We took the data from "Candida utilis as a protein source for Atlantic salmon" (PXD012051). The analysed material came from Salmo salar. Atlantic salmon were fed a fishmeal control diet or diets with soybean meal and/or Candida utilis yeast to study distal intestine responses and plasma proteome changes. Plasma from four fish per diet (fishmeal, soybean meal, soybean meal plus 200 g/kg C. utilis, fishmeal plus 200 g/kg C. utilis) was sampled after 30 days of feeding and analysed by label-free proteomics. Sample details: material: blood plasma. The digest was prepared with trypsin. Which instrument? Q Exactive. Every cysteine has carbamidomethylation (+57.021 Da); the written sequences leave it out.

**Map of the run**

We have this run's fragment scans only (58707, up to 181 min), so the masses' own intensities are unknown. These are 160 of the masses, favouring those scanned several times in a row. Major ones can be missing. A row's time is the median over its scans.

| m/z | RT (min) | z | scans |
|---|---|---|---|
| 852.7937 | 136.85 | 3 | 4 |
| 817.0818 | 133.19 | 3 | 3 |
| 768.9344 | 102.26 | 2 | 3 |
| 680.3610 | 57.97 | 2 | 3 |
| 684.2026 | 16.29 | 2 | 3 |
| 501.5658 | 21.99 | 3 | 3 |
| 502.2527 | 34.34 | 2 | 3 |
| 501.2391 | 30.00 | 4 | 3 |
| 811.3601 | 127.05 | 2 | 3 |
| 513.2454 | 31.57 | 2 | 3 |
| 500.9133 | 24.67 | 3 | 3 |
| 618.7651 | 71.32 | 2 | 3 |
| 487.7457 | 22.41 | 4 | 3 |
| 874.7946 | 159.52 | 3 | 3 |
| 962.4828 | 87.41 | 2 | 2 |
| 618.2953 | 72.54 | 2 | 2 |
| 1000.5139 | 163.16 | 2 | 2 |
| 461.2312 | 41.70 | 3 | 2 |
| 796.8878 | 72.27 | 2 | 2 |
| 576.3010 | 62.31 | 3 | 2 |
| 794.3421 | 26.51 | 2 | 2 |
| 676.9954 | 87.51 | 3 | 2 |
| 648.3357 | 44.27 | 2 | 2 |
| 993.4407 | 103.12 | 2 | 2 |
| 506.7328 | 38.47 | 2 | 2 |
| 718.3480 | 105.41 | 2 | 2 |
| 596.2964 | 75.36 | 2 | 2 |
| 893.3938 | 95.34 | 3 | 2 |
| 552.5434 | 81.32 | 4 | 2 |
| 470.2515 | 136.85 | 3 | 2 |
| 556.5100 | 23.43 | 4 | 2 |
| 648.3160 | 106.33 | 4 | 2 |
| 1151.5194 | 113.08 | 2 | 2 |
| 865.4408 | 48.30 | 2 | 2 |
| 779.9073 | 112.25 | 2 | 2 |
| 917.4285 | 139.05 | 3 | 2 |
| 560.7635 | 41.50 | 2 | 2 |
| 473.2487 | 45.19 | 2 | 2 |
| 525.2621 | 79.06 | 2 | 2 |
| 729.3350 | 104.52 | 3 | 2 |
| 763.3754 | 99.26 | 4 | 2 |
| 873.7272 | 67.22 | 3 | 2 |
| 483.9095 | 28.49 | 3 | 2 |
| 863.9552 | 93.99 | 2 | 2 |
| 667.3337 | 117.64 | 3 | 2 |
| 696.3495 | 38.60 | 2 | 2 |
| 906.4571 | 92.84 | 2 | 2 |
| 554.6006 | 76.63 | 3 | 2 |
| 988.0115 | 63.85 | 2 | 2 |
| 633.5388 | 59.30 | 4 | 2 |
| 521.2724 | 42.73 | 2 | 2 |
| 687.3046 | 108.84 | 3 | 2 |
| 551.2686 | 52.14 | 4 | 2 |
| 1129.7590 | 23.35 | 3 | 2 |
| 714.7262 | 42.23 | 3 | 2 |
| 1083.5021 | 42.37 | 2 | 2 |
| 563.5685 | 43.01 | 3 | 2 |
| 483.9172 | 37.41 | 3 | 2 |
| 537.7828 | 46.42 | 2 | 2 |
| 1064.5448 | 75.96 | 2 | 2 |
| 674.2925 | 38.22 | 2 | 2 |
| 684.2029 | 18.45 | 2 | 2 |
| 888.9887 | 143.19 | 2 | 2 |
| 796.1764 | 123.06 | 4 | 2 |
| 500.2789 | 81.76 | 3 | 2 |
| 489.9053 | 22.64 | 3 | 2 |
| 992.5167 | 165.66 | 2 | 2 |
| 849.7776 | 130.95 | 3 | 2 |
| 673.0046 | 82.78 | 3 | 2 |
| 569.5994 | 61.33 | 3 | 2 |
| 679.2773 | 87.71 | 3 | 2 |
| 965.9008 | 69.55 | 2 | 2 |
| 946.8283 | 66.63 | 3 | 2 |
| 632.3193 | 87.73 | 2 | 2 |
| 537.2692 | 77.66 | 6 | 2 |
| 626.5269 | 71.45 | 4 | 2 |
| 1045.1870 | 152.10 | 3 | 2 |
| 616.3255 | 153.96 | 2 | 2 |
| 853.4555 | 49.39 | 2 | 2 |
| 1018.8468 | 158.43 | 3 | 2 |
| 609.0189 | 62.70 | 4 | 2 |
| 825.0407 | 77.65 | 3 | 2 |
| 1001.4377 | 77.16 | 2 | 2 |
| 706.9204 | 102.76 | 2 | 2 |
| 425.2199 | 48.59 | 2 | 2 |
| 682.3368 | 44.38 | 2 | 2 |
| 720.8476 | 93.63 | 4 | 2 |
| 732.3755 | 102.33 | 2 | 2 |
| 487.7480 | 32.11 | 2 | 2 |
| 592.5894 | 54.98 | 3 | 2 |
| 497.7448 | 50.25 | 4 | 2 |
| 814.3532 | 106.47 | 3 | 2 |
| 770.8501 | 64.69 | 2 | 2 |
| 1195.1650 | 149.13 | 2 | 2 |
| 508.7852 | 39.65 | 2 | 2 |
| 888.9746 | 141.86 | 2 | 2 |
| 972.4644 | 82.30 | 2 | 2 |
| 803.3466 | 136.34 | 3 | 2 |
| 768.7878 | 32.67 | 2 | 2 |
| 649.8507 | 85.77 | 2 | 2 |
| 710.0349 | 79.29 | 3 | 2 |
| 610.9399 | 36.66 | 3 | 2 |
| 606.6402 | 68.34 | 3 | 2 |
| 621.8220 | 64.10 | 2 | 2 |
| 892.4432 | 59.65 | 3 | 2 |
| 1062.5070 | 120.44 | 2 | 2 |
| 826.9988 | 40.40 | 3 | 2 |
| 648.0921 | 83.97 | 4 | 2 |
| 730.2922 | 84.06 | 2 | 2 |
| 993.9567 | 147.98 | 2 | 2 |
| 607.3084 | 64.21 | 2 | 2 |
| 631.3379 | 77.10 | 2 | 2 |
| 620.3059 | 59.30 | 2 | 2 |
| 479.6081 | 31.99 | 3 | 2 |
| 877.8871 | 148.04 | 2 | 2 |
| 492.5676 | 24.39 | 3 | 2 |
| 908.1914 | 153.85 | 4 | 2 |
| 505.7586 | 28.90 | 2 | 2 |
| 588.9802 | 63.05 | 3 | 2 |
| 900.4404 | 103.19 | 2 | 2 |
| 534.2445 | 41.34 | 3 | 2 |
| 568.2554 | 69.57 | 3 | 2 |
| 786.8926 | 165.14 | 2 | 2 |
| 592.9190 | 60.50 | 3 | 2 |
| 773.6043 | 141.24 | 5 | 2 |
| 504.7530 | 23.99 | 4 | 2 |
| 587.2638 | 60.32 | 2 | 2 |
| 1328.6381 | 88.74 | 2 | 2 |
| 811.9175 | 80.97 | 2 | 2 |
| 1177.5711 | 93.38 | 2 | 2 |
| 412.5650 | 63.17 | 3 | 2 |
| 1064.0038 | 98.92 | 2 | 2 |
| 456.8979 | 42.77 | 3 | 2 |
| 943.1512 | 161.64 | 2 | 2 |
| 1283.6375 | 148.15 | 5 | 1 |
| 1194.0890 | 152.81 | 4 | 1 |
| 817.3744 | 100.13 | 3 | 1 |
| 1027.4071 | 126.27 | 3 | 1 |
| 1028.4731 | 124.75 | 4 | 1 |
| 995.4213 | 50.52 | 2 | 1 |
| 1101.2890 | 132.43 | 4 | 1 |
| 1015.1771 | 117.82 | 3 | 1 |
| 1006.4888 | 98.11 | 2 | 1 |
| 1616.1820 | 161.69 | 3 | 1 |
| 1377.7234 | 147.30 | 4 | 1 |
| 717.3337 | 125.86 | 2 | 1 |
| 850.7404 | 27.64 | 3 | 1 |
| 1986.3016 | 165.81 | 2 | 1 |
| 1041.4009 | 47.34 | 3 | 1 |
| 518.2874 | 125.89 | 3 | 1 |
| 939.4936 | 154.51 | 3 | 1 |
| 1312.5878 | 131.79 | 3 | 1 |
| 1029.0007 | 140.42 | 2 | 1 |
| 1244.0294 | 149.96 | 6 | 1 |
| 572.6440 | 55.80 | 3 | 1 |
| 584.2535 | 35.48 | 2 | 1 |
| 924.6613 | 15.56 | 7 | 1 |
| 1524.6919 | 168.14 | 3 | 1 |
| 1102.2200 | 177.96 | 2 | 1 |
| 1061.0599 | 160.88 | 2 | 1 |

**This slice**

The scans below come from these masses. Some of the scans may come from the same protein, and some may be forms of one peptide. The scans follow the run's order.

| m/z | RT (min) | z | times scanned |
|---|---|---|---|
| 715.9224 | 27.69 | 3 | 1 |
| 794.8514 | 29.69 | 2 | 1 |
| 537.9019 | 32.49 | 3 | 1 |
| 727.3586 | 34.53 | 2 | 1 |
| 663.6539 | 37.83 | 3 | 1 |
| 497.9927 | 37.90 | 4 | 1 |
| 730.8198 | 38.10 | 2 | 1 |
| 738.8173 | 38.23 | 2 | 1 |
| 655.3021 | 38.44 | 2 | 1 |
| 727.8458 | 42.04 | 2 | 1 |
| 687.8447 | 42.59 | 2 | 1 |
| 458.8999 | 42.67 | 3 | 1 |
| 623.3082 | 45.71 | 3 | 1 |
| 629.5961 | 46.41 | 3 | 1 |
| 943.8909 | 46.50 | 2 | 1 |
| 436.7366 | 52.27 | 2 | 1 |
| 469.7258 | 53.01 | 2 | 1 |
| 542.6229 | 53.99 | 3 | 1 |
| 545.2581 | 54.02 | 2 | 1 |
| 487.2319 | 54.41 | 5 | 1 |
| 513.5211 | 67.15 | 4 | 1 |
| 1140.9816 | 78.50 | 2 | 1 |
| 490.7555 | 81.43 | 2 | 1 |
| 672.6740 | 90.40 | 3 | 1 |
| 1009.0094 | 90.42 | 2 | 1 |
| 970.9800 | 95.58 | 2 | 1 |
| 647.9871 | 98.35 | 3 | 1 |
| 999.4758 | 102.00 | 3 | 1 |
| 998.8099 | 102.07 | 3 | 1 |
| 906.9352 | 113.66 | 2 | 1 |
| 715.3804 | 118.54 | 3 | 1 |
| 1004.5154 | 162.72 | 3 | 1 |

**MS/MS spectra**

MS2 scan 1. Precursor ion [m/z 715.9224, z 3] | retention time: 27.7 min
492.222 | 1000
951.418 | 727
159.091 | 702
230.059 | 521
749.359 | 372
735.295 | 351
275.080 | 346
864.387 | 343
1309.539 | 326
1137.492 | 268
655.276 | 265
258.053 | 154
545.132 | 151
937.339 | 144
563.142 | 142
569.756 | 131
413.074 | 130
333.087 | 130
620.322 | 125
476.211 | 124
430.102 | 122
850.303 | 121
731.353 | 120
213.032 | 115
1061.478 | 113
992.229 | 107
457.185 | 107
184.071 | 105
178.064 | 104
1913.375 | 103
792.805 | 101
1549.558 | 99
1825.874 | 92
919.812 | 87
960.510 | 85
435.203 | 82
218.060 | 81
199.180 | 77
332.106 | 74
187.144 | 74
Potential peptides:
1. CNGDDDCGDWSDEKGCQK [0.99]
Annotation:
| m/z | ion |
|---|---|
| 159.091 | imm W |
| 218.060 | internal-CG |
| 258.053 | b2-NH3 |
| 275.080 | b2 |
| 332.106 | b3 |
| 333.087 | internal-DCG |
| 430.102 | b4-NH3 |
| 435.203 | y3 |
| 476.211 | y8 2+ |
| 492.222 | y4 |
| 545.132 | b5-NH3 |
| 620.322 | y5 |
| 655.276 | y11 2+ |
| 731.353 | y6-H2O |
| 735.295 | y12 2+ |
| 749.359 | y6 |
| 792.805 | y13 2+ |
| 864.387 | y7 |
| 951.418 | y8 |
| 992.229 | b9-NH3 |
| 1137.492 | y9 |
| 1309.539 | y11 |

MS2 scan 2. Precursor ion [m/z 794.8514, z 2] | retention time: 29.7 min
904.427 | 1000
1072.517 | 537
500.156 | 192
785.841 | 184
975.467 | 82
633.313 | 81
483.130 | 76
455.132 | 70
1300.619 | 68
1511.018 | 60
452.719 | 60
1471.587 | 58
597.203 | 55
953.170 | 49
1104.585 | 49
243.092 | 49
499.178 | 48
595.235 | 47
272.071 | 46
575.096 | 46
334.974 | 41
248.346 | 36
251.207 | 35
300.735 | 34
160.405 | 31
Potential peptides:
1. QCNNPAPSSGGIACR [0.90]
Annotation:
| m/z | ion |
|---|---|
| 272.071 | b2-NH3 |
| 452.719 | y9 2+ |
| 499.178 | b4-H2O |
| 500.156 | b4-NH3 |
| 597.203 | b5-NH3 |
| 633.313 | y6 |
| 785.841 | precursor-H2O 2+ |
| 904.427 | y9 |
| 975.467 | y10 |
| 1072.517 | y11 |
| 1300.619 | y13 |

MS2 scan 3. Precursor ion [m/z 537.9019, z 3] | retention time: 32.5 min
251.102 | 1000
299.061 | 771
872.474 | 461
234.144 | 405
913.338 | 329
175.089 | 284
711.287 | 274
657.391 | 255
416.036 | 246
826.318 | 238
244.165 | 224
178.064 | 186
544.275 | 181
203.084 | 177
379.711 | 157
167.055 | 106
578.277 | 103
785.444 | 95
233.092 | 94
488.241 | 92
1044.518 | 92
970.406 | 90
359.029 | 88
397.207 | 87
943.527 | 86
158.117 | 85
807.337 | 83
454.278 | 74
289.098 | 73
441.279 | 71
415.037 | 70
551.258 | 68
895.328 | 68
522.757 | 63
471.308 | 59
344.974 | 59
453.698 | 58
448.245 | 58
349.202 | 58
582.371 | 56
Potential peptides:
1. DYCQGNSNKFYSK via the M+1 peak [0.85]
Annotation:
| m/z | ion |
|---|---|
| 234.144 | y2 |
| 251.102 | a2 |
| 397.207 | y3 |
| 522.757 | y9 2+ |
| 544.275 | y4 |
| 578.277 | y10-NH3 2+ |

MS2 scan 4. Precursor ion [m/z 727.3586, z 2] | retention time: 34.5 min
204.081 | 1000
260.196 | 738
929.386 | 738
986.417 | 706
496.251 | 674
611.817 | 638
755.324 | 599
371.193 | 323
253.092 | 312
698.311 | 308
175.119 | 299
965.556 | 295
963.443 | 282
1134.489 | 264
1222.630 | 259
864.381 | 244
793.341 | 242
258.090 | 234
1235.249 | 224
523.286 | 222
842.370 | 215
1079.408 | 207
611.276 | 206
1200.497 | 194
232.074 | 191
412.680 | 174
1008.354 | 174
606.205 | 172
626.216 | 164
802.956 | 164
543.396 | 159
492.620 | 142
Potential peptides:
1. CAPCHNNGLAVLK [0.90]
Annotation:
| m/z | ion |
|---|---|
| 204.081 | a2 |
| 232.074 | b2 |
| 260.196 | y2 |
| 543.396 | y5 |
| 611.817 | y11 2+ |
| 626.216 | b5 |
| 965.556 | y9 |
| 1222.630 | y11 |

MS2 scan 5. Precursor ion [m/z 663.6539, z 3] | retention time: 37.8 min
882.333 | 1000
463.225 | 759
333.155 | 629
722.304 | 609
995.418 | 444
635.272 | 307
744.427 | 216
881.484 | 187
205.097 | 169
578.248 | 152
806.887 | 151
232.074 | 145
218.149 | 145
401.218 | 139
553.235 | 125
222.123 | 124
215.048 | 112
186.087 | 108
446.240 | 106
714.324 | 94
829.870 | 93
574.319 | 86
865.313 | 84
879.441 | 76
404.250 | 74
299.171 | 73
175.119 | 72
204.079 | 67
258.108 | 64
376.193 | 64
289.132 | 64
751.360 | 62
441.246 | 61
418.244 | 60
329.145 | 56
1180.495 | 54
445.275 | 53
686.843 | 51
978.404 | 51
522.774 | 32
Potential peptides:
1. ACKQEAQEYHGIENLAK [0.99]
Annotation:
| m/z | ion |
|---|---|
| 204.079 | a2 |
| 218.149 | y2 |
| 232.074 | b2 |
| 299.171 | internal-NLA |
| 329.145 | internal-QEA |
| 441.246 | y8 2+ |
| 445.275 | y4 |
| 522.774 | y9 2+ |
| 574.319 | y5 |
| 686.843 | y12 2+ |
| 744.427 | y7 |
| 751.360 | y13 2+ |
| 806.887 | y14-NH3 2+ |
| 829.870 | b14 2+ |
| 879.441 | y15 2+ |
| 881.484 | y8 |

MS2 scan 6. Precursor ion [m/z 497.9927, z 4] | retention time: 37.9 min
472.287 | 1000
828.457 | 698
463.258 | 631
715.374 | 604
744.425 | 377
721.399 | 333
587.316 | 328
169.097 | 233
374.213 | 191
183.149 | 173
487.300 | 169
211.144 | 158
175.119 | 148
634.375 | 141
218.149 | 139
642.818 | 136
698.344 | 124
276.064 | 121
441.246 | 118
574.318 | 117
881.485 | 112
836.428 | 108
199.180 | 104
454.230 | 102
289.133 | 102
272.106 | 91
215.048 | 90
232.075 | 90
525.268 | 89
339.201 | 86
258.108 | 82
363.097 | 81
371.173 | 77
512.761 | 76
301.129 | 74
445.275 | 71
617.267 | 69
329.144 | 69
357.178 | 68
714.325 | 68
The same neutral mass as scan 5, at another charge and at about the same time. Recurring here: that scan's b2, y2, y4, y5, y7, y8 and y8 2+.
Potential peptides:
1. ACKQEAQEYHGIENLAK [0.90]
Annotation:
| m/z | ion |
|---|---|
| 218.149 | y2 |
| 232.075 | b2 |
| 441.246 | y8 2+ |
| 445.275 | y4 |
| 574.318 | y5 |
| 617.267 | b5 |
| 642.818 | y11-NH3 2+ |
| 744.425 | y7 |
| 881.485 | y8 |

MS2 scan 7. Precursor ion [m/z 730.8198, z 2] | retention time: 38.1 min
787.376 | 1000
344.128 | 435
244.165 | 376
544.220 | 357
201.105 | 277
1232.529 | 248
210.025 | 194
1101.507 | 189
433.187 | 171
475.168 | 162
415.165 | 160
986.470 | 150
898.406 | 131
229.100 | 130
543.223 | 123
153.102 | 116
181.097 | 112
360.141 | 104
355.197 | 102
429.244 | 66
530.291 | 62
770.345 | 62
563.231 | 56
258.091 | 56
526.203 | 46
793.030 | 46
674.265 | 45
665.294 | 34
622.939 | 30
Potential peptides:
1. MPMDAQPCTGQPK [0.99]
Annotation:
| m/z | ion |
|---|---|
| 201.105 | a2 |
| 229.100 | b2 |
| 244.165 | y2 |
| 258.091 | internal-PC |
| 344.128 | internal-PMD |
| 355.197 | y3-NH3 |
| 360.141 | b3 |
| 415.165 | internal-PMDA |
| 429.244 | y4 |
| 475.168 | b4 |
| 530.291 | y5 |
| 543.223 | internal-PMDAQ |
| 544.220 | internal-PCTGQ |
| 665.294 | y12 2+ |
| 674.265 | b6 |
| 770.345 | y7-NH3 |
| 787.376 | y7 |
| 898.406 | y8-NH3 |
| 986.470 | y9 |
| 1101.507 | y10 |
| 1232.529 | y11 |

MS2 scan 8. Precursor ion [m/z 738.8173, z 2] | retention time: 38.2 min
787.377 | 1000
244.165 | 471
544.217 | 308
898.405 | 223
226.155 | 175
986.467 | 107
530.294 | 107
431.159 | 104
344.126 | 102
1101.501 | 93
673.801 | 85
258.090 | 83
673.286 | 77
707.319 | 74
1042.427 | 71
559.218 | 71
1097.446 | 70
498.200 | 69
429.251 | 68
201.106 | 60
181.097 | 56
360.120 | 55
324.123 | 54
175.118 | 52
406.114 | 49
Relative to scan 7, the neutral mass is about 16.00 Da heavier. The peaks in common include that scan's y2, y4, y5, y7, y9 and y10.
Potential peptides:
1. MPM[Oxidation]DAQPCTGQPK [0.70]
2. M[Oxidation]PMDAQPCTGQPK [0.30]
Annotation (first sequence):
| m/z | ion |
|---|---|
| 201.106 | a2 |
| 226.155 | y2-H2O |
| 244.165 | y2 |
| 258.090 | internal-PC |
| 360.120 | internal-PM[Oxidation]D |
| 429.251 | y4 |
| 431.159 | internal-PM[Oxidation]DA |
| 498.200 | b5-CH4SO |
| 530.294 | y5 |
| 544.217 | internal-PCTGQ |
| 559.218 | internal-PM[Oxidation]DAQ |
| 787.377 | y7 |
| 898.405 | y8-NH3 |
| 986.467 | y9 |
| 1101.501 | y10 |

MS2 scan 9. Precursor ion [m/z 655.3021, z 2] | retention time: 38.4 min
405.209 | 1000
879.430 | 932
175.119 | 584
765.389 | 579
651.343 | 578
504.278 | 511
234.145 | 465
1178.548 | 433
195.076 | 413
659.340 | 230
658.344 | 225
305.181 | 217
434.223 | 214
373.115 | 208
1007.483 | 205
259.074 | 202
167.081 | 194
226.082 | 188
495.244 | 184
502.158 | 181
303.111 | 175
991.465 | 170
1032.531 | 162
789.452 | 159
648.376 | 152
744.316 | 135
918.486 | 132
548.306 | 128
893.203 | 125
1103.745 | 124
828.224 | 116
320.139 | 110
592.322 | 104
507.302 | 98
Potential peptides:
1. MGNQNNFVTER [0.99]
Annotation:
| m/z | ion |
|---|---|
| 175.119 | y1 |
| 303.111 | b3 |
| 405.209 | y3 |
| 495.244 | y8-H2O 2+ |
| 504.278 | y4 |
| 651.343 | y5 |
| 765.389 | y6 |
| 879.430 | y7 |
| 1007.483 | y8 |
| 1178.548 | y10 |

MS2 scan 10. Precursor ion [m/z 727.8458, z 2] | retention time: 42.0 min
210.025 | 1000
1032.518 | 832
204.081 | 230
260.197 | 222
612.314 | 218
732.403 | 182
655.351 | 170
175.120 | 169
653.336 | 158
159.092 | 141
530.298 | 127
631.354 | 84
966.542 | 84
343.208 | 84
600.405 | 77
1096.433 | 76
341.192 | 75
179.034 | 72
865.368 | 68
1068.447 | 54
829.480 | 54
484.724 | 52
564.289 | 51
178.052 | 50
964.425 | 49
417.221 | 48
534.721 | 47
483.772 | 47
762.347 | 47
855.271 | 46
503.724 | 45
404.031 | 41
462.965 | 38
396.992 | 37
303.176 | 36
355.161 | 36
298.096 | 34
Compared with scan 4, the neutral mass is about 0.97 Da heavier. Recurring here: that scan's y2. Shifted by that mass, divided by the ion's charge: that scan's y9 to 966.542, y11 2+ to 612.314.
Potential peptides:
1. CAPCHNN[Deamidated]GLAVLK [0.90]
2. CAPCHN[Deamidated]NGLAVLK [0.10]
Annotation (first sequence):
| m/z | ion |
|---|---|
| 204.081 | a2 |
| 260.197 | y2 |
| 483.772 | y9 2+ |
| 600.405 | y6 |
| 612.314 | y11 2+ |
| 829.480 | y8 |
| 966.542 | y9 |
| 1096.433 | b10 |

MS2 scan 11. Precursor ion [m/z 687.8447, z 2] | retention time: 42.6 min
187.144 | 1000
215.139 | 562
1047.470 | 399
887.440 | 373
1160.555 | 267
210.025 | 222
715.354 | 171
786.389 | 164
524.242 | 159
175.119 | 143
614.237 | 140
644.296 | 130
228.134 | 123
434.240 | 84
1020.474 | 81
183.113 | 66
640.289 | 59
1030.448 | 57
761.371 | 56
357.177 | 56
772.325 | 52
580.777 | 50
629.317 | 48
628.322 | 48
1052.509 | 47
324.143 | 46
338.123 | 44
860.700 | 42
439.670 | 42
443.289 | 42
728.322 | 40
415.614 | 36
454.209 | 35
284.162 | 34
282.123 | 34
Potential peptides:
1. TIICTASGHWTK [0.99]
Annotation:
| m/z | ion |
|---|---|
| 187.144 | a2 |
| 215.139 | b2 |
| 282.123 | internal-SGH |
| 324.143 | internal-HW |
| 434.240 | y3 |
| 524.242 | y9 2+ |
| 580.777 | y10 2+ |
| 628.322 | y5 |
| 715.354 | y6 |
| 786.389 | y7 |
| 887.440 | y8 |
| 1030.448 | y9-NH3 |
| 1047.470 | y9 |
| 1160.555 | y10 |

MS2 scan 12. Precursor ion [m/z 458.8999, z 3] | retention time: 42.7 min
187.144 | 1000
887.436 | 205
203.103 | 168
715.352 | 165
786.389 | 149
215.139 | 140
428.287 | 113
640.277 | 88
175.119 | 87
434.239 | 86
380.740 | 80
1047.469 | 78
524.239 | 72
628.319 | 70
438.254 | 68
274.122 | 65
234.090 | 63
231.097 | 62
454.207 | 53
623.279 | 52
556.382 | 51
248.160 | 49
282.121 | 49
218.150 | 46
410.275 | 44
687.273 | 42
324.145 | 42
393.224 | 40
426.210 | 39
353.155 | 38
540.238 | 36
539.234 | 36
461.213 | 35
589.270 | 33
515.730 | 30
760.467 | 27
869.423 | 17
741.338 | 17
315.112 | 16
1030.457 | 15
Same neutral mass as scan 11, in a different charge state and at about the same time. The peaks in common include that scan's b2, y3, y5, y6, y7, y8, y9 and y9 2+.
Potential peptides:
1. TIICTASGHWTK [0.99]
Annotation:
| m/z | ion |
|---|---|
| 187.144 | a2 |
| 215.139 | b2 |
| 248.160 | y2 |
| 274.122 | internal-IC |
| 282.121 | internal-SGH |
| 324.145 | internal-HW |
| 353.155 | internal-ASGH |
| 434.239 | y3 |
| 524.239 | y9 2+ |
| 628.319 | y5 |
| 715.352 | y6 |
| 786.389 | y7 |
| 869.423 | y8-H2O |
| 887.436 | y8 |
| 1047.469 | y9 |

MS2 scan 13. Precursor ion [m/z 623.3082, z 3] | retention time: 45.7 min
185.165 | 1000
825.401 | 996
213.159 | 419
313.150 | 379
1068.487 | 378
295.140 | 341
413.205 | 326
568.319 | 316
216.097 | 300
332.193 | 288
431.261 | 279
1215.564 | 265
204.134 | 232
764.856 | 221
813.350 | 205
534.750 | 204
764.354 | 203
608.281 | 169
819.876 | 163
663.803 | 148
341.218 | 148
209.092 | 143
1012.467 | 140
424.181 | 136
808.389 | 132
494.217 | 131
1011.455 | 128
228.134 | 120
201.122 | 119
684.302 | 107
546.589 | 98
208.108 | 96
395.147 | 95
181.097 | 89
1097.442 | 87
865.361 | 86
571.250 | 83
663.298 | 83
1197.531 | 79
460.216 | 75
Potential peptides:
1. LVQPSQFGGEPCHVQGK [0.99]
Annotation:
| m/z | ion |
|---|---|
| 185.165 | a2 |
| 204.134 | y2 |
| 213.159 | b2 |
| 216.097 | internal-SQ |
| 228.134 | internal-VQ |
| 295.140 | internal-QPS-H2O |
| 313.150 | internal-QPS |
| 332.193 | y3 |
| 341.218 | b3 |
| 395.147 | internal-PCH |
| 413.205 | y7 2+ |
| 431.261 | y4 |
| 460.216 | internal-PSQF |
| 494.217 | internal-PCHV |
| 534.750 | y10 2+ |
| 568.319 | y5 |
| 608.281 | y11 2+ |
| 663.803 | y12-NH3 2+ |
| 764.354 | y14 2+ |
| 764.856 | y14 2+ isotope |
| 819.876 | y15-NH3 2+ |
| 825.401 | y7 |
| 1068.487 | y10 |
| 1215.564 | y11 |

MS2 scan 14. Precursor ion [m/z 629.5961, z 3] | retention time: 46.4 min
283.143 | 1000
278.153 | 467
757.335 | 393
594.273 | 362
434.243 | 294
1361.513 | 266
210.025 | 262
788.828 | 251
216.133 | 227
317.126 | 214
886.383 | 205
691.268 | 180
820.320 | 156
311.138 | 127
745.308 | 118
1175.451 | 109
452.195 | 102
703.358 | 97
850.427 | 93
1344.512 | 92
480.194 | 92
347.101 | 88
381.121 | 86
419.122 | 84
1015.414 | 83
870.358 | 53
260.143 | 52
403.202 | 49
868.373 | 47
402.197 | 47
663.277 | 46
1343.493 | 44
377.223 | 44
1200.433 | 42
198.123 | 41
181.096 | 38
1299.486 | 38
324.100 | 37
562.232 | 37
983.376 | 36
Potential peptides:
1. FYSKGECEEYCGVMK [0.99]
Annotation:
| m/z | ion |
|---|---|
| 198.123 | internal-SK-H2O |
| 216.133 | internal-SK |
| 260.143 | y2-H2O |
| 278.153 | y2 |
| 283.143 | a2 |
| 311.138 | b2 |
| 317.126 | internal-CGV |
| 324.100 | internal-YC |
| 347.101 | internal-GEC |
| 377.223 | y3 |
| 381.121 | internal-YCG |
| 402.197 | internal-SKGE |
| 419.122 | internal-ECE |
| 434.243 | y4 |
| 480.194 | internal-YCGV |
| 594.273 | y5 |
| 745.308 | y12 2+ |
| 757.335 | y6 |
| 788.828 | y13 2+ |
| 868.373 | y7-H2O |
| 870.358 | y14 2+ |
| 886.383 | y7 |
| 1015.414 | y8 |
| 1175.451 | y9 |
| 1343.493 | y11-H2O |
| 1361.513 | y11 |

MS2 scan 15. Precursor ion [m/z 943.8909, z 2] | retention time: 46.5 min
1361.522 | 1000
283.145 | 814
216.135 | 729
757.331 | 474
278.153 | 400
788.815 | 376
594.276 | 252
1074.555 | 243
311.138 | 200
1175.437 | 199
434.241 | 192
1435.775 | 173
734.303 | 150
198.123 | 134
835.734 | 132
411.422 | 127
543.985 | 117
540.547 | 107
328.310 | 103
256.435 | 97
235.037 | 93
The same neutral mass as scan 14, at another charge and at about the same time. Recurring here: scan 14's b2, y2, y4, y5, y6, y9, y11 and y13 2+.
Potential peptides:
1. FYSKGECEEYCGVMK [0.99]
Annotation:
| m/z | ion |
|---|---|
| 198.123 | internal-SK-H2O |
| 216.135 | internal-SK |
| 278.153 | y2 |
| 283.145 | a2 |
| 311.138 | b2 |
| 434.241 | y4 |
| 594.276 | y5 |
| 757.331 | y6 |
| 788.815 | y13 2+ |
| 1175.437 | y9 |
| 1361.522 | y11 |

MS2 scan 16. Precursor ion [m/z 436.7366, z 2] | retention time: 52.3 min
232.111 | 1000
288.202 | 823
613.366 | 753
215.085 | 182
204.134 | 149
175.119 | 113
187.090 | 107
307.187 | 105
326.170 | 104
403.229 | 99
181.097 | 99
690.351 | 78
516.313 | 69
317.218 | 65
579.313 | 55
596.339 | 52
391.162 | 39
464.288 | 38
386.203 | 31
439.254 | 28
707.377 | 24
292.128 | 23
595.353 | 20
Potential peptides:
1. CVPIDLR [0.99]
Annotation:
| m/z | ion |
|---|---|
| 175.119 | y1 |
| 232.111 | a2 |
| 288.202 | y2 |
| 307.187 | y5 2+ |
| 326.170 | internal-PID |
| 386.203 | y3-NH3 |
| 403.229 | y3 |
| 439.254 | internal-PIDL |
| 516.313 | y4 |
| 595.353 | y5-H2O |
| 596.339 | y5-NH3 |
| 613.366 | y5 |

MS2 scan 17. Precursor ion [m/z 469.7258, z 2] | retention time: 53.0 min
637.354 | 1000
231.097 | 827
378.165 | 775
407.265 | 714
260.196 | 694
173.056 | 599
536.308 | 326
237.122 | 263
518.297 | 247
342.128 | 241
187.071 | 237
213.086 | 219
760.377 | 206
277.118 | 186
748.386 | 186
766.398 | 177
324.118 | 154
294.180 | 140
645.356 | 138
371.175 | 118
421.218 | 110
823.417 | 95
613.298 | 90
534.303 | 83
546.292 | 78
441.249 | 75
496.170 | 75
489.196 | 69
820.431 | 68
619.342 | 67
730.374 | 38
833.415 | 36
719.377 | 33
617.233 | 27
Potential peptides:
1. DGETEFLK [0.99]
Annotation:
| m/z | ion |
|---|---|
| 173.056 | b2 |
| 187.071 | internal-GE |
| 213.086 | internal-ET-H2O |
| 231.097 | internal-ET |
| 260.196 | y2 |
| 277.118 | internal-EF |
| 378.165 | internal-TEF |
| 407.265 | y3 |
| 518.297 | y4-H2O |
| 536.308 | y4 |
| 619.342 | y5-H2O |
| 637.354 | y5 |
| 748.386 | y6-H2O |
| 766.398 | y6 |
| 823.417 | y7 |

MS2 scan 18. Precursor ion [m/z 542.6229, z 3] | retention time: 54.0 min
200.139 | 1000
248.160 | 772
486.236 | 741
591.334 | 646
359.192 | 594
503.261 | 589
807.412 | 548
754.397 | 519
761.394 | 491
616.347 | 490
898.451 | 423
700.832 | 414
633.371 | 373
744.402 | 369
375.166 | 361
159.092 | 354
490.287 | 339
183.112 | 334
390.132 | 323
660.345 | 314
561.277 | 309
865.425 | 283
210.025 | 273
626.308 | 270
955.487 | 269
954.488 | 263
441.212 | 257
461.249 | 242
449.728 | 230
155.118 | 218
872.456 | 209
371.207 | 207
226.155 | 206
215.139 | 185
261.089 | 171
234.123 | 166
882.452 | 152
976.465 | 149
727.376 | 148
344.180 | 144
Potential peptides:
1. KPYNLQQYTLETK [0.99]
Annotation:
| m/z | ion |
|---|---|
| 215.139 | internal-TL |
| 226.155 | b2 |
| 248.160 | y2 |
| 344.180 | internal-TLE |
| 359.192 | y3-H2O |
| 371.207 | b3-H2O |
| 375.166 | internal-PYN |
| 486.236 | b4-NH3 |
| 490.287 | y4 |
| 503.261 | b4 |
| 591.334 | y5 |
| 616.347 | b5 |
| 727.376 | b6-NH3 |
| 744.402 | b6 |
| 754.397 | y6 |
| 865.425 | y7-NH3 |
| 872.456 | b7 |
| 882.452 | y7 |

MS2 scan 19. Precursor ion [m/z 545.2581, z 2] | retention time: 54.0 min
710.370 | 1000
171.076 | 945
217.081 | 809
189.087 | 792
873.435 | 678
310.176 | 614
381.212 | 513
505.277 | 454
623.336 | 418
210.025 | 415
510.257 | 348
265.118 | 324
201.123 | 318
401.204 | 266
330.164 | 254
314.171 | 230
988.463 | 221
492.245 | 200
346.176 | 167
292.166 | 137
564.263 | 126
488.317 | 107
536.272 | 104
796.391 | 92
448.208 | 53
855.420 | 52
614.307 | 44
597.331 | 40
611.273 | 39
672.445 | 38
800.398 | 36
Potential peptides:
1. TDYSLEAYK [0.99]
Annotation:
| m/z | ion |
|---|---|
| 189.087 | a2 |
| 201.123 | internal-SL |
| 217.081 | b2 |
| 292.166 | y2-H2O |
| 310.176 | y2 |
| 314.171 | internal-LEA |
| 330.164 | internal-SLE |
| 381.212 | y3 |
| 401.204 | internal-SLEA |
| 492.245 | y4-H2O |
| 510.257 | y4 |
| 623.336 | y5 |
| 710.370 | y6 |
| 855.420 | y7-H2O |
| 873.435 | y7 |
| 988.463 | y8 |

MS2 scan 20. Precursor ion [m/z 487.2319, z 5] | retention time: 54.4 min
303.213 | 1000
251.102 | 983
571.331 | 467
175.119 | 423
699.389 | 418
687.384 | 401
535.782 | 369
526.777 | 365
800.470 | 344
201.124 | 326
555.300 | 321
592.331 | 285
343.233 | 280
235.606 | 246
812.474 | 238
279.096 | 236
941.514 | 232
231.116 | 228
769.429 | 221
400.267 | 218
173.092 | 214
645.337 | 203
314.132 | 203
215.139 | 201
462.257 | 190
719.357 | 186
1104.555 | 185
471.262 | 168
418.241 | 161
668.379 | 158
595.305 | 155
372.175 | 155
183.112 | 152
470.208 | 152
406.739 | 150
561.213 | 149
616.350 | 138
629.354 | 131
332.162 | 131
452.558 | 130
Potential peptides:
1. MVTCSAPTDIHNGFMTIHDKR via the M+1 peak [0.80]
2. MVTCSAPTDIHN[Deamidated]GFMTIHDKR [0.15]
Annotation (first sequence):
| m/z | ion |
|---|---|
| 175.119 | y1 |
| 231.116 | b2 |
| 303.213 | y2 |
| 314.132 | internal-PTD |
| 332.162 | b3 |
| 418.241 | y3 |
| 452.558 | y11 3+ |
| 555.300 | y4 |
| 561.213 | b5-H2O |
| 668.379 | y5 |
| 769.429 | y6 |
| 1104.555 | y9 |

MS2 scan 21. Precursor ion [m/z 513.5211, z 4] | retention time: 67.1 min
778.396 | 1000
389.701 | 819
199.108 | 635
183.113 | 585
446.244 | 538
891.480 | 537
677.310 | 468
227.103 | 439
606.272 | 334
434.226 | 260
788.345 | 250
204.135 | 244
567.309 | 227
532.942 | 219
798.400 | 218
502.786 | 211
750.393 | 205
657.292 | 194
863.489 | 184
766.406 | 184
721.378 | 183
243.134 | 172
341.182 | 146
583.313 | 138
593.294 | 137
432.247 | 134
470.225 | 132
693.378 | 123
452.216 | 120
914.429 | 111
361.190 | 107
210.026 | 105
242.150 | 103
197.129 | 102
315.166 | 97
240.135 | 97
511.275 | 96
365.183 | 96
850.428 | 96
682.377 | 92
Potential peptides:
1. HRGDAAIGILELQAGDTEGK [0.90]
Annotation:
| m/z | ion |
|---|---|
| 204.135 | y2 |
| 242.150 | internal-LQ |
| 243.134 | internal-LE |
| 315.166 | y3-H2O |
| 361.190 | b7 2+ |
| 389.701 | b8 2+ |
| 434.226 | y4 |
| 446.244 | b9 2+ |
| 502.786 | b10 2+ |
| 567.309 | b11 2+ |
| 606.272 | y6 |
| 677.310 | y7 |
| 693.378 | a7 |
| 721.378 | b7 |
| 778.396 | b8 |
| 788.345 | y8-NH3 |
| 863.489 | a9 |
| 891.480 | b9 |

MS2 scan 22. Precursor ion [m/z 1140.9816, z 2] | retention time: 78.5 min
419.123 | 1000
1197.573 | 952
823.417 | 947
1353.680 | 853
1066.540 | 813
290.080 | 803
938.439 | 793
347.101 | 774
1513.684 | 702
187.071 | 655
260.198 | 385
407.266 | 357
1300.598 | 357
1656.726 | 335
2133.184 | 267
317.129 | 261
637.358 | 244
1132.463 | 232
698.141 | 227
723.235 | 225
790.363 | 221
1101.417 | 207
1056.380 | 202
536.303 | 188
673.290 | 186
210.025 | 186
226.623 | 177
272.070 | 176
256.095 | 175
Relative to scan 17, this peptide measures about 1342.51 Da heavier. The peaks in common include scan 17's y2, y3, y4, y5 and y7.
Potential peptides:
1. GECEEYCGVMKDGETEFLK [0.99]
Annotation:
| m/z | ion |
|---|---|
| 187.071 | b2 |
| 260.198 | y2 |
| 272.070 | internal-EC-H2O |
| 290.080 | internal-EC |
| 317.129 | internal-CGV |
| 347.101 | b3 |
| 407.266 | y3 |
| 419.123 | internal-ECE |
| 536.303 | y4 |
| 637.358 | y5 |
| 823.417 | y7 |
| 938.439 | y8 |
| 1066.540 | y9 |
| 1132.463 | precursor-NH3 2+ |
| 1197.573 | y10 |
| 1353.680 | y12 |
| 1513.684 | y13 |

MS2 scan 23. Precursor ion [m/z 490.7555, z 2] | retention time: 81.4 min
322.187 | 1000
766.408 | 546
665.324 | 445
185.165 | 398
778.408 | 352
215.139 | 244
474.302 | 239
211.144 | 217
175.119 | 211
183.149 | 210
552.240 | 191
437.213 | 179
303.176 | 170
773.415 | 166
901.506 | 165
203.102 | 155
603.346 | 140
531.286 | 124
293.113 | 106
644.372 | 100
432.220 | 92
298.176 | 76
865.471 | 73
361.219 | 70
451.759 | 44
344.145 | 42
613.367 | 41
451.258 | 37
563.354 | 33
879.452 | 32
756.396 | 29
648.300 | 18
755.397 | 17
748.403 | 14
Potential peptides:
1. TTILDDFR [0.99]
Annotation:
| m/z | ion |
|---|---|
| 175.119 | y1 |
| 203.102 | b2 |
| 215.139 | internal-TI |
| 298.176 | b3-H2O |
| 322.187 | y2 |
| 344.145 | internal-LDD |
| 437.213 | y3 |
| 552.240 | y4 |
| 648.300 | y5-NH3 |
| 665.324 | y5 |
| 778.408 | y6 |
| 879.452 | y7 |
Probable co-eluting peptide: LEPLIKEIVEQR, 3+, precursor 489.62. Ions: y2 303.176, y3 432.220, y4 531.286, y5 644.372, y6 773.415, y7 901.506

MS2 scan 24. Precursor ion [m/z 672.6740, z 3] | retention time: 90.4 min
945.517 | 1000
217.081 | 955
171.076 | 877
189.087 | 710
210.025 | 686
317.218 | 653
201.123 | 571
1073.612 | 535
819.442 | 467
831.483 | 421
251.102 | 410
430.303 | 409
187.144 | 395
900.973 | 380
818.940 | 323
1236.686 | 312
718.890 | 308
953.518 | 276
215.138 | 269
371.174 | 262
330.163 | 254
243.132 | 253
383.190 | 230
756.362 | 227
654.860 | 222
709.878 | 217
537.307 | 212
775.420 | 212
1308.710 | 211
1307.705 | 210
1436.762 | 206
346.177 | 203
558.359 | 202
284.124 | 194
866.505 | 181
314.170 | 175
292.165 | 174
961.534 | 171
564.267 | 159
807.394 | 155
Against scan 19, the neutral mass is about 926.50 Da heavier. Recurring here: that scan's b2. Shifted by that mass: scan 19's y2 to 1236.686 (y10 here), y3 to 1307.705 (y11 here), y4 to 1436.762 (y12 here).
Potential peptides:
1. TDYSLEAYKNCLQIGLK [0.99]
Annotation:
| m/z | ion |
|---|---|
| 189.087 | a2 |
| 201.123 | internal-SL |
| 215.138 | internal-LE-CO |
| 217.081 | b2 |
| 243.132 | internal-LE |
| 251.102 | internal-YS |
| 292.165 | internal-YK |
| 314.170 | internal-LEA |
| 317.218 | y3 |
| 330.163 | internal-SLE |
| 430.303 | y4 |
| 537.307 | y9 2+ |
| 558.359 | y5 |
| 709.878 | y12-H2O 2+ |
| 718.890 | y12 2+ |
| 775.420 | y13 2+ |
| 818.940 | y14 2+ |
| 819.442 | y14 2+ isotope |
| 831.483 | y7 |
| 945.517 | y8 |
| 1073.612 | y9 |
| 1236.686 | y10 |
| 1307.705 | y11 |
| 1308.710 | y11 isotope |
| 1436.762 | y12 |

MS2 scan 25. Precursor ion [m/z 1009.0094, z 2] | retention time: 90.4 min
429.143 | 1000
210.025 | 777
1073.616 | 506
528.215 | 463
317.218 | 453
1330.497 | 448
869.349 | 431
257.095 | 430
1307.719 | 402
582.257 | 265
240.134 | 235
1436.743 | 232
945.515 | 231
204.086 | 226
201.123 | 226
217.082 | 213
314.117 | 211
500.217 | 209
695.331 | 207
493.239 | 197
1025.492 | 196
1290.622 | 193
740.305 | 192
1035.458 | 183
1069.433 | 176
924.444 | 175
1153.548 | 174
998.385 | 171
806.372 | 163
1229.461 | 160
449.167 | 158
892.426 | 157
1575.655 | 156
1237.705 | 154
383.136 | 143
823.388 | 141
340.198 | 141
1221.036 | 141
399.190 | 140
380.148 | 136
Potential peptides:
1. TDYSLEAYKNCLQIGLK via the M+1 peak [0.90]
Annotation:
| m/z | ion |
|---|---|
| 217.082 | b2 |
| 317.218 | y3 |
| 380.148 | b3 |
| 449.167 | b4-H2O |
| 945.515 | y8 |
| 1073.616 | y9 |
| 1307.719 | y11 |
| 1436.743 | y12 |

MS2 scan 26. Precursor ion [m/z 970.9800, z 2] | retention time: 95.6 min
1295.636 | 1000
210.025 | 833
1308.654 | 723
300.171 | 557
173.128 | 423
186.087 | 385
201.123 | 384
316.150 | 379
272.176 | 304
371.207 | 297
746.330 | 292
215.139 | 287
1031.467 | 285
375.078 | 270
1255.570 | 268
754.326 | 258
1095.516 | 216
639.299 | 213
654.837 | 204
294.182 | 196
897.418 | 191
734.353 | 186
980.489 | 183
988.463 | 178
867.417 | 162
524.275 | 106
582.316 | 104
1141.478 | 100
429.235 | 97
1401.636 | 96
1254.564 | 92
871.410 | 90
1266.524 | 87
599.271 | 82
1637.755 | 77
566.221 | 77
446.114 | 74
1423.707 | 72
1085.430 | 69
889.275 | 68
Potential peptides:
1. IWAFDPNSGLCLEYKK [0.90]
Annotation:
| m/z | ion |
|---|---|
| 272.176 | a2 |
| 300.171 | b2 |
| 371.207 | b3 |
| 654.837 | y11 2+ |
| 988.463 | b9 |
| 1308.654 | y11 |
| 1423.707 | y12 |

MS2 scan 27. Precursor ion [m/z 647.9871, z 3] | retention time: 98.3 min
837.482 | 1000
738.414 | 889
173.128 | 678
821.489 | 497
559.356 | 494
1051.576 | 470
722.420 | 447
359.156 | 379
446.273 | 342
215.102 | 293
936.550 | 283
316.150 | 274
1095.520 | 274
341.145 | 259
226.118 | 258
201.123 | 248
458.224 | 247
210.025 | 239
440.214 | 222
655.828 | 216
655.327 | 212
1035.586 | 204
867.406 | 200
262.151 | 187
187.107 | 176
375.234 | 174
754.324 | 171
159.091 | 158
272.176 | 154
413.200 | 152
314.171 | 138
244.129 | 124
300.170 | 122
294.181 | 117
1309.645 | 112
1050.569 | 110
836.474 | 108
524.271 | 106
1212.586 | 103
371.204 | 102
Potential peptides:
1. IWAFDPN[Deamidated]SGLCLEYKK [0.35]
Annotation:
| m/z | ion |
|---|---|
| 159.091 | imm W |
| 272.176 | a2 |
| 300.170 | b2 |
| 371.204 | b3 |
| 655.327 | y11 2+ |
| 655.828 | y11 2+ isotope |
| 1212.586 | y10 |
| 1309.645 | y11 |

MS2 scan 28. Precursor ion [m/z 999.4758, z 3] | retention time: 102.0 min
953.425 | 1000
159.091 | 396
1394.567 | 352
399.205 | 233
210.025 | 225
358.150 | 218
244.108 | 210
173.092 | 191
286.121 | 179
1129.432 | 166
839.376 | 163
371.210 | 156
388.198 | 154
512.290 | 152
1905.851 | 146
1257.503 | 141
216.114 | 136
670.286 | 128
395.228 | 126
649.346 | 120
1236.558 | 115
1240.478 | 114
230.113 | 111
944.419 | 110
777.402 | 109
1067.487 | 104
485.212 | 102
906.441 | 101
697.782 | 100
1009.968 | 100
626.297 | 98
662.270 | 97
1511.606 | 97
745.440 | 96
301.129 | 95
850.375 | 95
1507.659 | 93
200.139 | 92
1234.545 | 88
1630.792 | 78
Potential peptides:
1. DYGTHYITEATLGGDYEYTVILDKEK via the M+2 peak [0.60]
Annotation:
| m/z | ion |
|---|---|
| 745.440 | y6 |
| 850.375 | b7 |
| 1234.545 | b11-H2O |

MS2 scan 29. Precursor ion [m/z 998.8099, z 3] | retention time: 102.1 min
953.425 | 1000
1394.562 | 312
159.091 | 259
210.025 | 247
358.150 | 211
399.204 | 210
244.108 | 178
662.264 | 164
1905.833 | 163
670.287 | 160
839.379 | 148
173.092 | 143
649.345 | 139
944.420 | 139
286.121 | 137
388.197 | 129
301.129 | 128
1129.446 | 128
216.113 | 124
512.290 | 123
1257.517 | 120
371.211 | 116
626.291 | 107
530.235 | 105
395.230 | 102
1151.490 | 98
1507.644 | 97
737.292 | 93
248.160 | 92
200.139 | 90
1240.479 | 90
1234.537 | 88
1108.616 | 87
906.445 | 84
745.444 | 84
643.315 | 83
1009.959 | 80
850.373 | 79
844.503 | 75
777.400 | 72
Potential peptides:
1. DYGTHYITEATLGGDYEYTVILDKEK [0.60]
Annotation:
| m/z | ion |
|---|---|
| 737.292 | b6 |
| 745.444 | y6 |
| 844.503 | y7 |
| 850.373 | b7 |
| 1108.616 | y9 |
| 1151.490 | b10 |
| 1234.537 | b11-H2O |

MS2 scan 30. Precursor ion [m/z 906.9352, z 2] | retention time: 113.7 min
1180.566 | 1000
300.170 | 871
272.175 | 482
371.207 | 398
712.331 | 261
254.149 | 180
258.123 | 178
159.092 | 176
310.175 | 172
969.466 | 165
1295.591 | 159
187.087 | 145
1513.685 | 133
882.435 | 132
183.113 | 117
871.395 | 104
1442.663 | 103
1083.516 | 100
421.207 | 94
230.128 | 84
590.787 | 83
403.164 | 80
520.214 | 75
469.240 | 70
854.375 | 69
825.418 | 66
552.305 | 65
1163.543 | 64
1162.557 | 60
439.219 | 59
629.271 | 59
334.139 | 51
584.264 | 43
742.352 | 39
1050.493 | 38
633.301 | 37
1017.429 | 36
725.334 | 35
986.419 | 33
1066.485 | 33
Against scan 26, the neutral mass is about 128.09 Da lighter. Shared peaks include that scan's b2 and b3. Shifted by that mass, divided by the ion's charge: scan 26's y11 to 1180.566 (y10 here), y11 2+ to 590.787 (y10 2+ here), y12 to 1295.591 (y11 here).
Potential peptides:
1. IWAFDPNSGLCLEYK [0.99]
Annotation:
| m/z | ion |
|---|---|
| 159.092 | imm W |
| 230.128 | internal-WA-CO |
| 258.123 | internal-WA |
| 272.175 | a2 |
| 300.170 | b2 |
| 310.175 | y2 |
| 334.139 | internal-AFD |
| 371.207 | b3 |
| 403.164 | internal-CLE |
| 421.207 | y3-H2O |
| 439.219 | y3 |
| 469.240 | internal-PNSGL |
| 552.305 | y4 |
| 590.787 | y10 2+ |
| 629.271 | internal-PNSGLC |
| 633.301 | b5 |
| 712.331 | y5 |
| 825.418 | y6 |
| 882.435 | y7 |
| 969.466 | y8 |
| 1066.485 | y9-NH3 |
| 1083.516 | y9 |
| 1162.557 | y10-H2O |
| 1163.543 | y10-NH3 |
| 1180.566 | y10 |
| 1295.591 | y11 |
| 1442.663 | y12 |
| 1513.685 | y13 |

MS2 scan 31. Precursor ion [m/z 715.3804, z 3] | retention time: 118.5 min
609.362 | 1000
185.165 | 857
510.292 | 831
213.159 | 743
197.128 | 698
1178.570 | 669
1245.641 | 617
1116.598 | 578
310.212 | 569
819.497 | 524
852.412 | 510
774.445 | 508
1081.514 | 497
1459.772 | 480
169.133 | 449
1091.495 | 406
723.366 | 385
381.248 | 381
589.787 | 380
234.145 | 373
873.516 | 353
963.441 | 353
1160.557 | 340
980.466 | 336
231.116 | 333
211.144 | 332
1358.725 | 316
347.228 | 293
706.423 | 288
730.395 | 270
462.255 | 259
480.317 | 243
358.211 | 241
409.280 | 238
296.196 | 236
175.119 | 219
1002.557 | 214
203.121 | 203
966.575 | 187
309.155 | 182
Potential peptides:
1. VPVLAEPLFPTQENFDLSK [0.99]
Annotation:
| m/z | ion |
|---|---|
| 169.133 | a2 |
| 185.165 | internal-VL-CO |
| 197.128 | b2 |
| 211.144 | internal-PL |
| 213.159 | internal-VL |
| 234.145 | y2 |
| 296.196 | b3 |
| 310.212 | internal-PVL |
| 347.228 | y3 |
| 358.211 | internal-PLF |
| 381.248 | internal-PVLA |
| 409.280 | b4 |
| 462.255 | y4 |
| 480.317 | b5 |
| 510.292 | internal-PVLAE |
| 589.787 | y10 2+ |
| 609.362 | b6 |
| 723.366 | y6 |
| 819.497 | b8 |
| 852.412 | y7 |
| 963.441 | y8-NH3 |
| 980.466 | y8 |
| 1081.514 | y9 |
| 1160.557 | y10-H2O |
| 1178.570 | y10 |

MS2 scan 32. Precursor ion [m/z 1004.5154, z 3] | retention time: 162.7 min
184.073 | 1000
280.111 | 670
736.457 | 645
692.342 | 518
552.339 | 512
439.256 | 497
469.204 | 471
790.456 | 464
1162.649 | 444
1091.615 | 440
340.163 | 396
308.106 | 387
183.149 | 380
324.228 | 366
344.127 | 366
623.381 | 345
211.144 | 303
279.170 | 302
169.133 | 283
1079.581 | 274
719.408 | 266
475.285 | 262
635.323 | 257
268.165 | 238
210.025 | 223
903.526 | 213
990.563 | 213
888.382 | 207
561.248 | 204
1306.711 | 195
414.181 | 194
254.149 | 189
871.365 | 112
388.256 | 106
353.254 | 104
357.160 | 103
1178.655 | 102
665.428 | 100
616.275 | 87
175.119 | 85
Potential peptides:
1. LPIIDIAPMDVGAPNQEFGIEVGPVCFL [0.90]
Annotation:
| m/z | ion |
|---|---|
| 183.149 | a2 |
| 211.144 | b2 |
| 254.149 | internal-VGP |
| 279.170 | y2 |
| 324.228 | b3 |
| 340.163 | internal-PNQ |
| 344.127 | internal-PMD |
| 357.160 | internal-PVC |
| 414.181 | internal-GPVC |
| 439.256 | internal-PIID |
| 469.204 | internal-PNQE |
| 552.339 | b5 |
| 616.275 | internal-PNQEF |
| 623.381 | internal-PIIDIA |
| 635.323 | y5 |
| 665.428 | b6 |
| 692.342 | y6 |
| 736.457 | b7 |
| 1079.581 | b10 |
| 1178.655 | b11 |
| 1306.711 | b13 |

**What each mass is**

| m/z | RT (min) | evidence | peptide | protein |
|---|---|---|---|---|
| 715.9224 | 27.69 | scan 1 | CNGDDDCGDWSDEKGCQK | c8b |
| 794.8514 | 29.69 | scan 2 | QCNNPAPSSGGIACR | c8b |
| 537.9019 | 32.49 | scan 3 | DYCQGNSNKFYSK via the M+1 peak | AMBP |
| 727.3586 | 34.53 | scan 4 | CAPCHNNGLAVLK | c8b |
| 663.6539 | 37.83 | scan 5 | ACKQEAQEYHGIENLAK | c8b |
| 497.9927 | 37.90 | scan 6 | ACKQEAQEYHGIENLAK | c8b |
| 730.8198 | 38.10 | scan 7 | MPMDAQPCTGQPK | AMBP |
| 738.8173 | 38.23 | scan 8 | MPM[Oxidation]DAQPCTGQPK (site uncertain) | AMBP |
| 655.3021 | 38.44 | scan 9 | MGNQNNFVTER | AMBP |
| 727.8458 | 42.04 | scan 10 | CAPCHNN[Deamidated]GLAVLK (site uncertain) | c8b |
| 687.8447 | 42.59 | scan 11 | TIICTASGHWTK | Beta-2-glycoprotein 1 (A0A1S3L7B6) |
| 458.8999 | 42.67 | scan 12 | TIICTASGHWTK | Beta-2-glycoprotein 1 (A0A1S3L7B6) |
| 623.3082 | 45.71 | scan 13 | LVQPSQFGGEPCHVQGK | c8b |
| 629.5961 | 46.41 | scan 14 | FYSKGECEEYCGVMK | AMBP |
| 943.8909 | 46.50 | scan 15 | FYSKGECEEYCGVMK | AMBP |
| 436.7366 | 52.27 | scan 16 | CVPIDLR | c8b |
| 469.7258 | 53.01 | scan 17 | DGETEFLK | AMBP |
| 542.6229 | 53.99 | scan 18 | KPYNLQQYTLETK | c8b |
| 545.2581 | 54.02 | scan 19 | TDYSLEAYK | c8b |
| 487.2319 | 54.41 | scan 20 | MVTCSAPTDIHNGFMTIHDKR via the M+1 peak (uncertain) | Beta-2-glycoprotein 1 (A0A1S3L7B6) |
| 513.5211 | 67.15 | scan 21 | HRGDAAIGILELQAGDTEGK | AMBP |
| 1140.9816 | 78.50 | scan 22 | GECEEYCGVMKDGETEFLK | AMBP |
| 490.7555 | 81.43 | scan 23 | TTILDDFR | AMBP |
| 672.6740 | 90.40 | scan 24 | TDYSLEAYKNCLQIGLK | c8b |
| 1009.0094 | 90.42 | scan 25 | TDYSLEAYKNCLQIGLK via the M+1 peak | c8b |
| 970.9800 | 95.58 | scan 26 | IWAFDPNSGLCLEYKK | AMBP |
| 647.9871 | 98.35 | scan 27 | IWAFDPN[Deamidated]SGLCLEYKK (only a guess) | AMBP, if the peptide is right |
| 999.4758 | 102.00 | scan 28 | DYGTHYITEATLGGDYEYTVILDKEK via the M+2 peak (uncertain) | c8b, if the peptide is right |
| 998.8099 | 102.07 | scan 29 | DYGTHYITEATLGGDYEYTVILDKEK (uncertain) | c8b, if the peptide is right |
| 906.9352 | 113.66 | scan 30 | IWAFDPNSGLCLEYK | AMBP |
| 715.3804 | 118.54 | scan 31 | VPVLAEPLFPTQENFDLSK | AMBP |
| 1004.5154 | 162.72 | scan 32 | LPIIDIAPMDVGAPNQEFGIEVGPVCFL | Collagen alpha-1(I) chain (A0A1S3R8F9) |

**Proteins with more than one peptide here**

- Scans 1, 2, 4, 5, 6, 10, 13, 16, 18, 19, 24 and 25: 9 peptides of Complement component C8 beta chain (c8b, A0A1S3R506). These scans cover residues 736-752, 784-808, 812-828, 863-875, 1019-1035, 1156-1168 and 1218-1232 of its 1242 residues. Scans 28 and 29 may belong here too.
- Scans 3, 7, 8, 9, 14, 15, 17, 21, 22, 23, 26, 30 and 31: 11 peptides of Protein AMBP (AMBP, B5XD04). These scans cover residues 20-38, 58-77, 158-165, 271-281 and 295-355 of its 357 residues. Scan 27 may belong here too.
- Scans 11, 12 and 20: 2 peptides of Beta-2-glycoprotein 1 (LOC106564885, A0A1S3L7B6). These scans cover residues 65-76 and 204-224 of its 351 residues.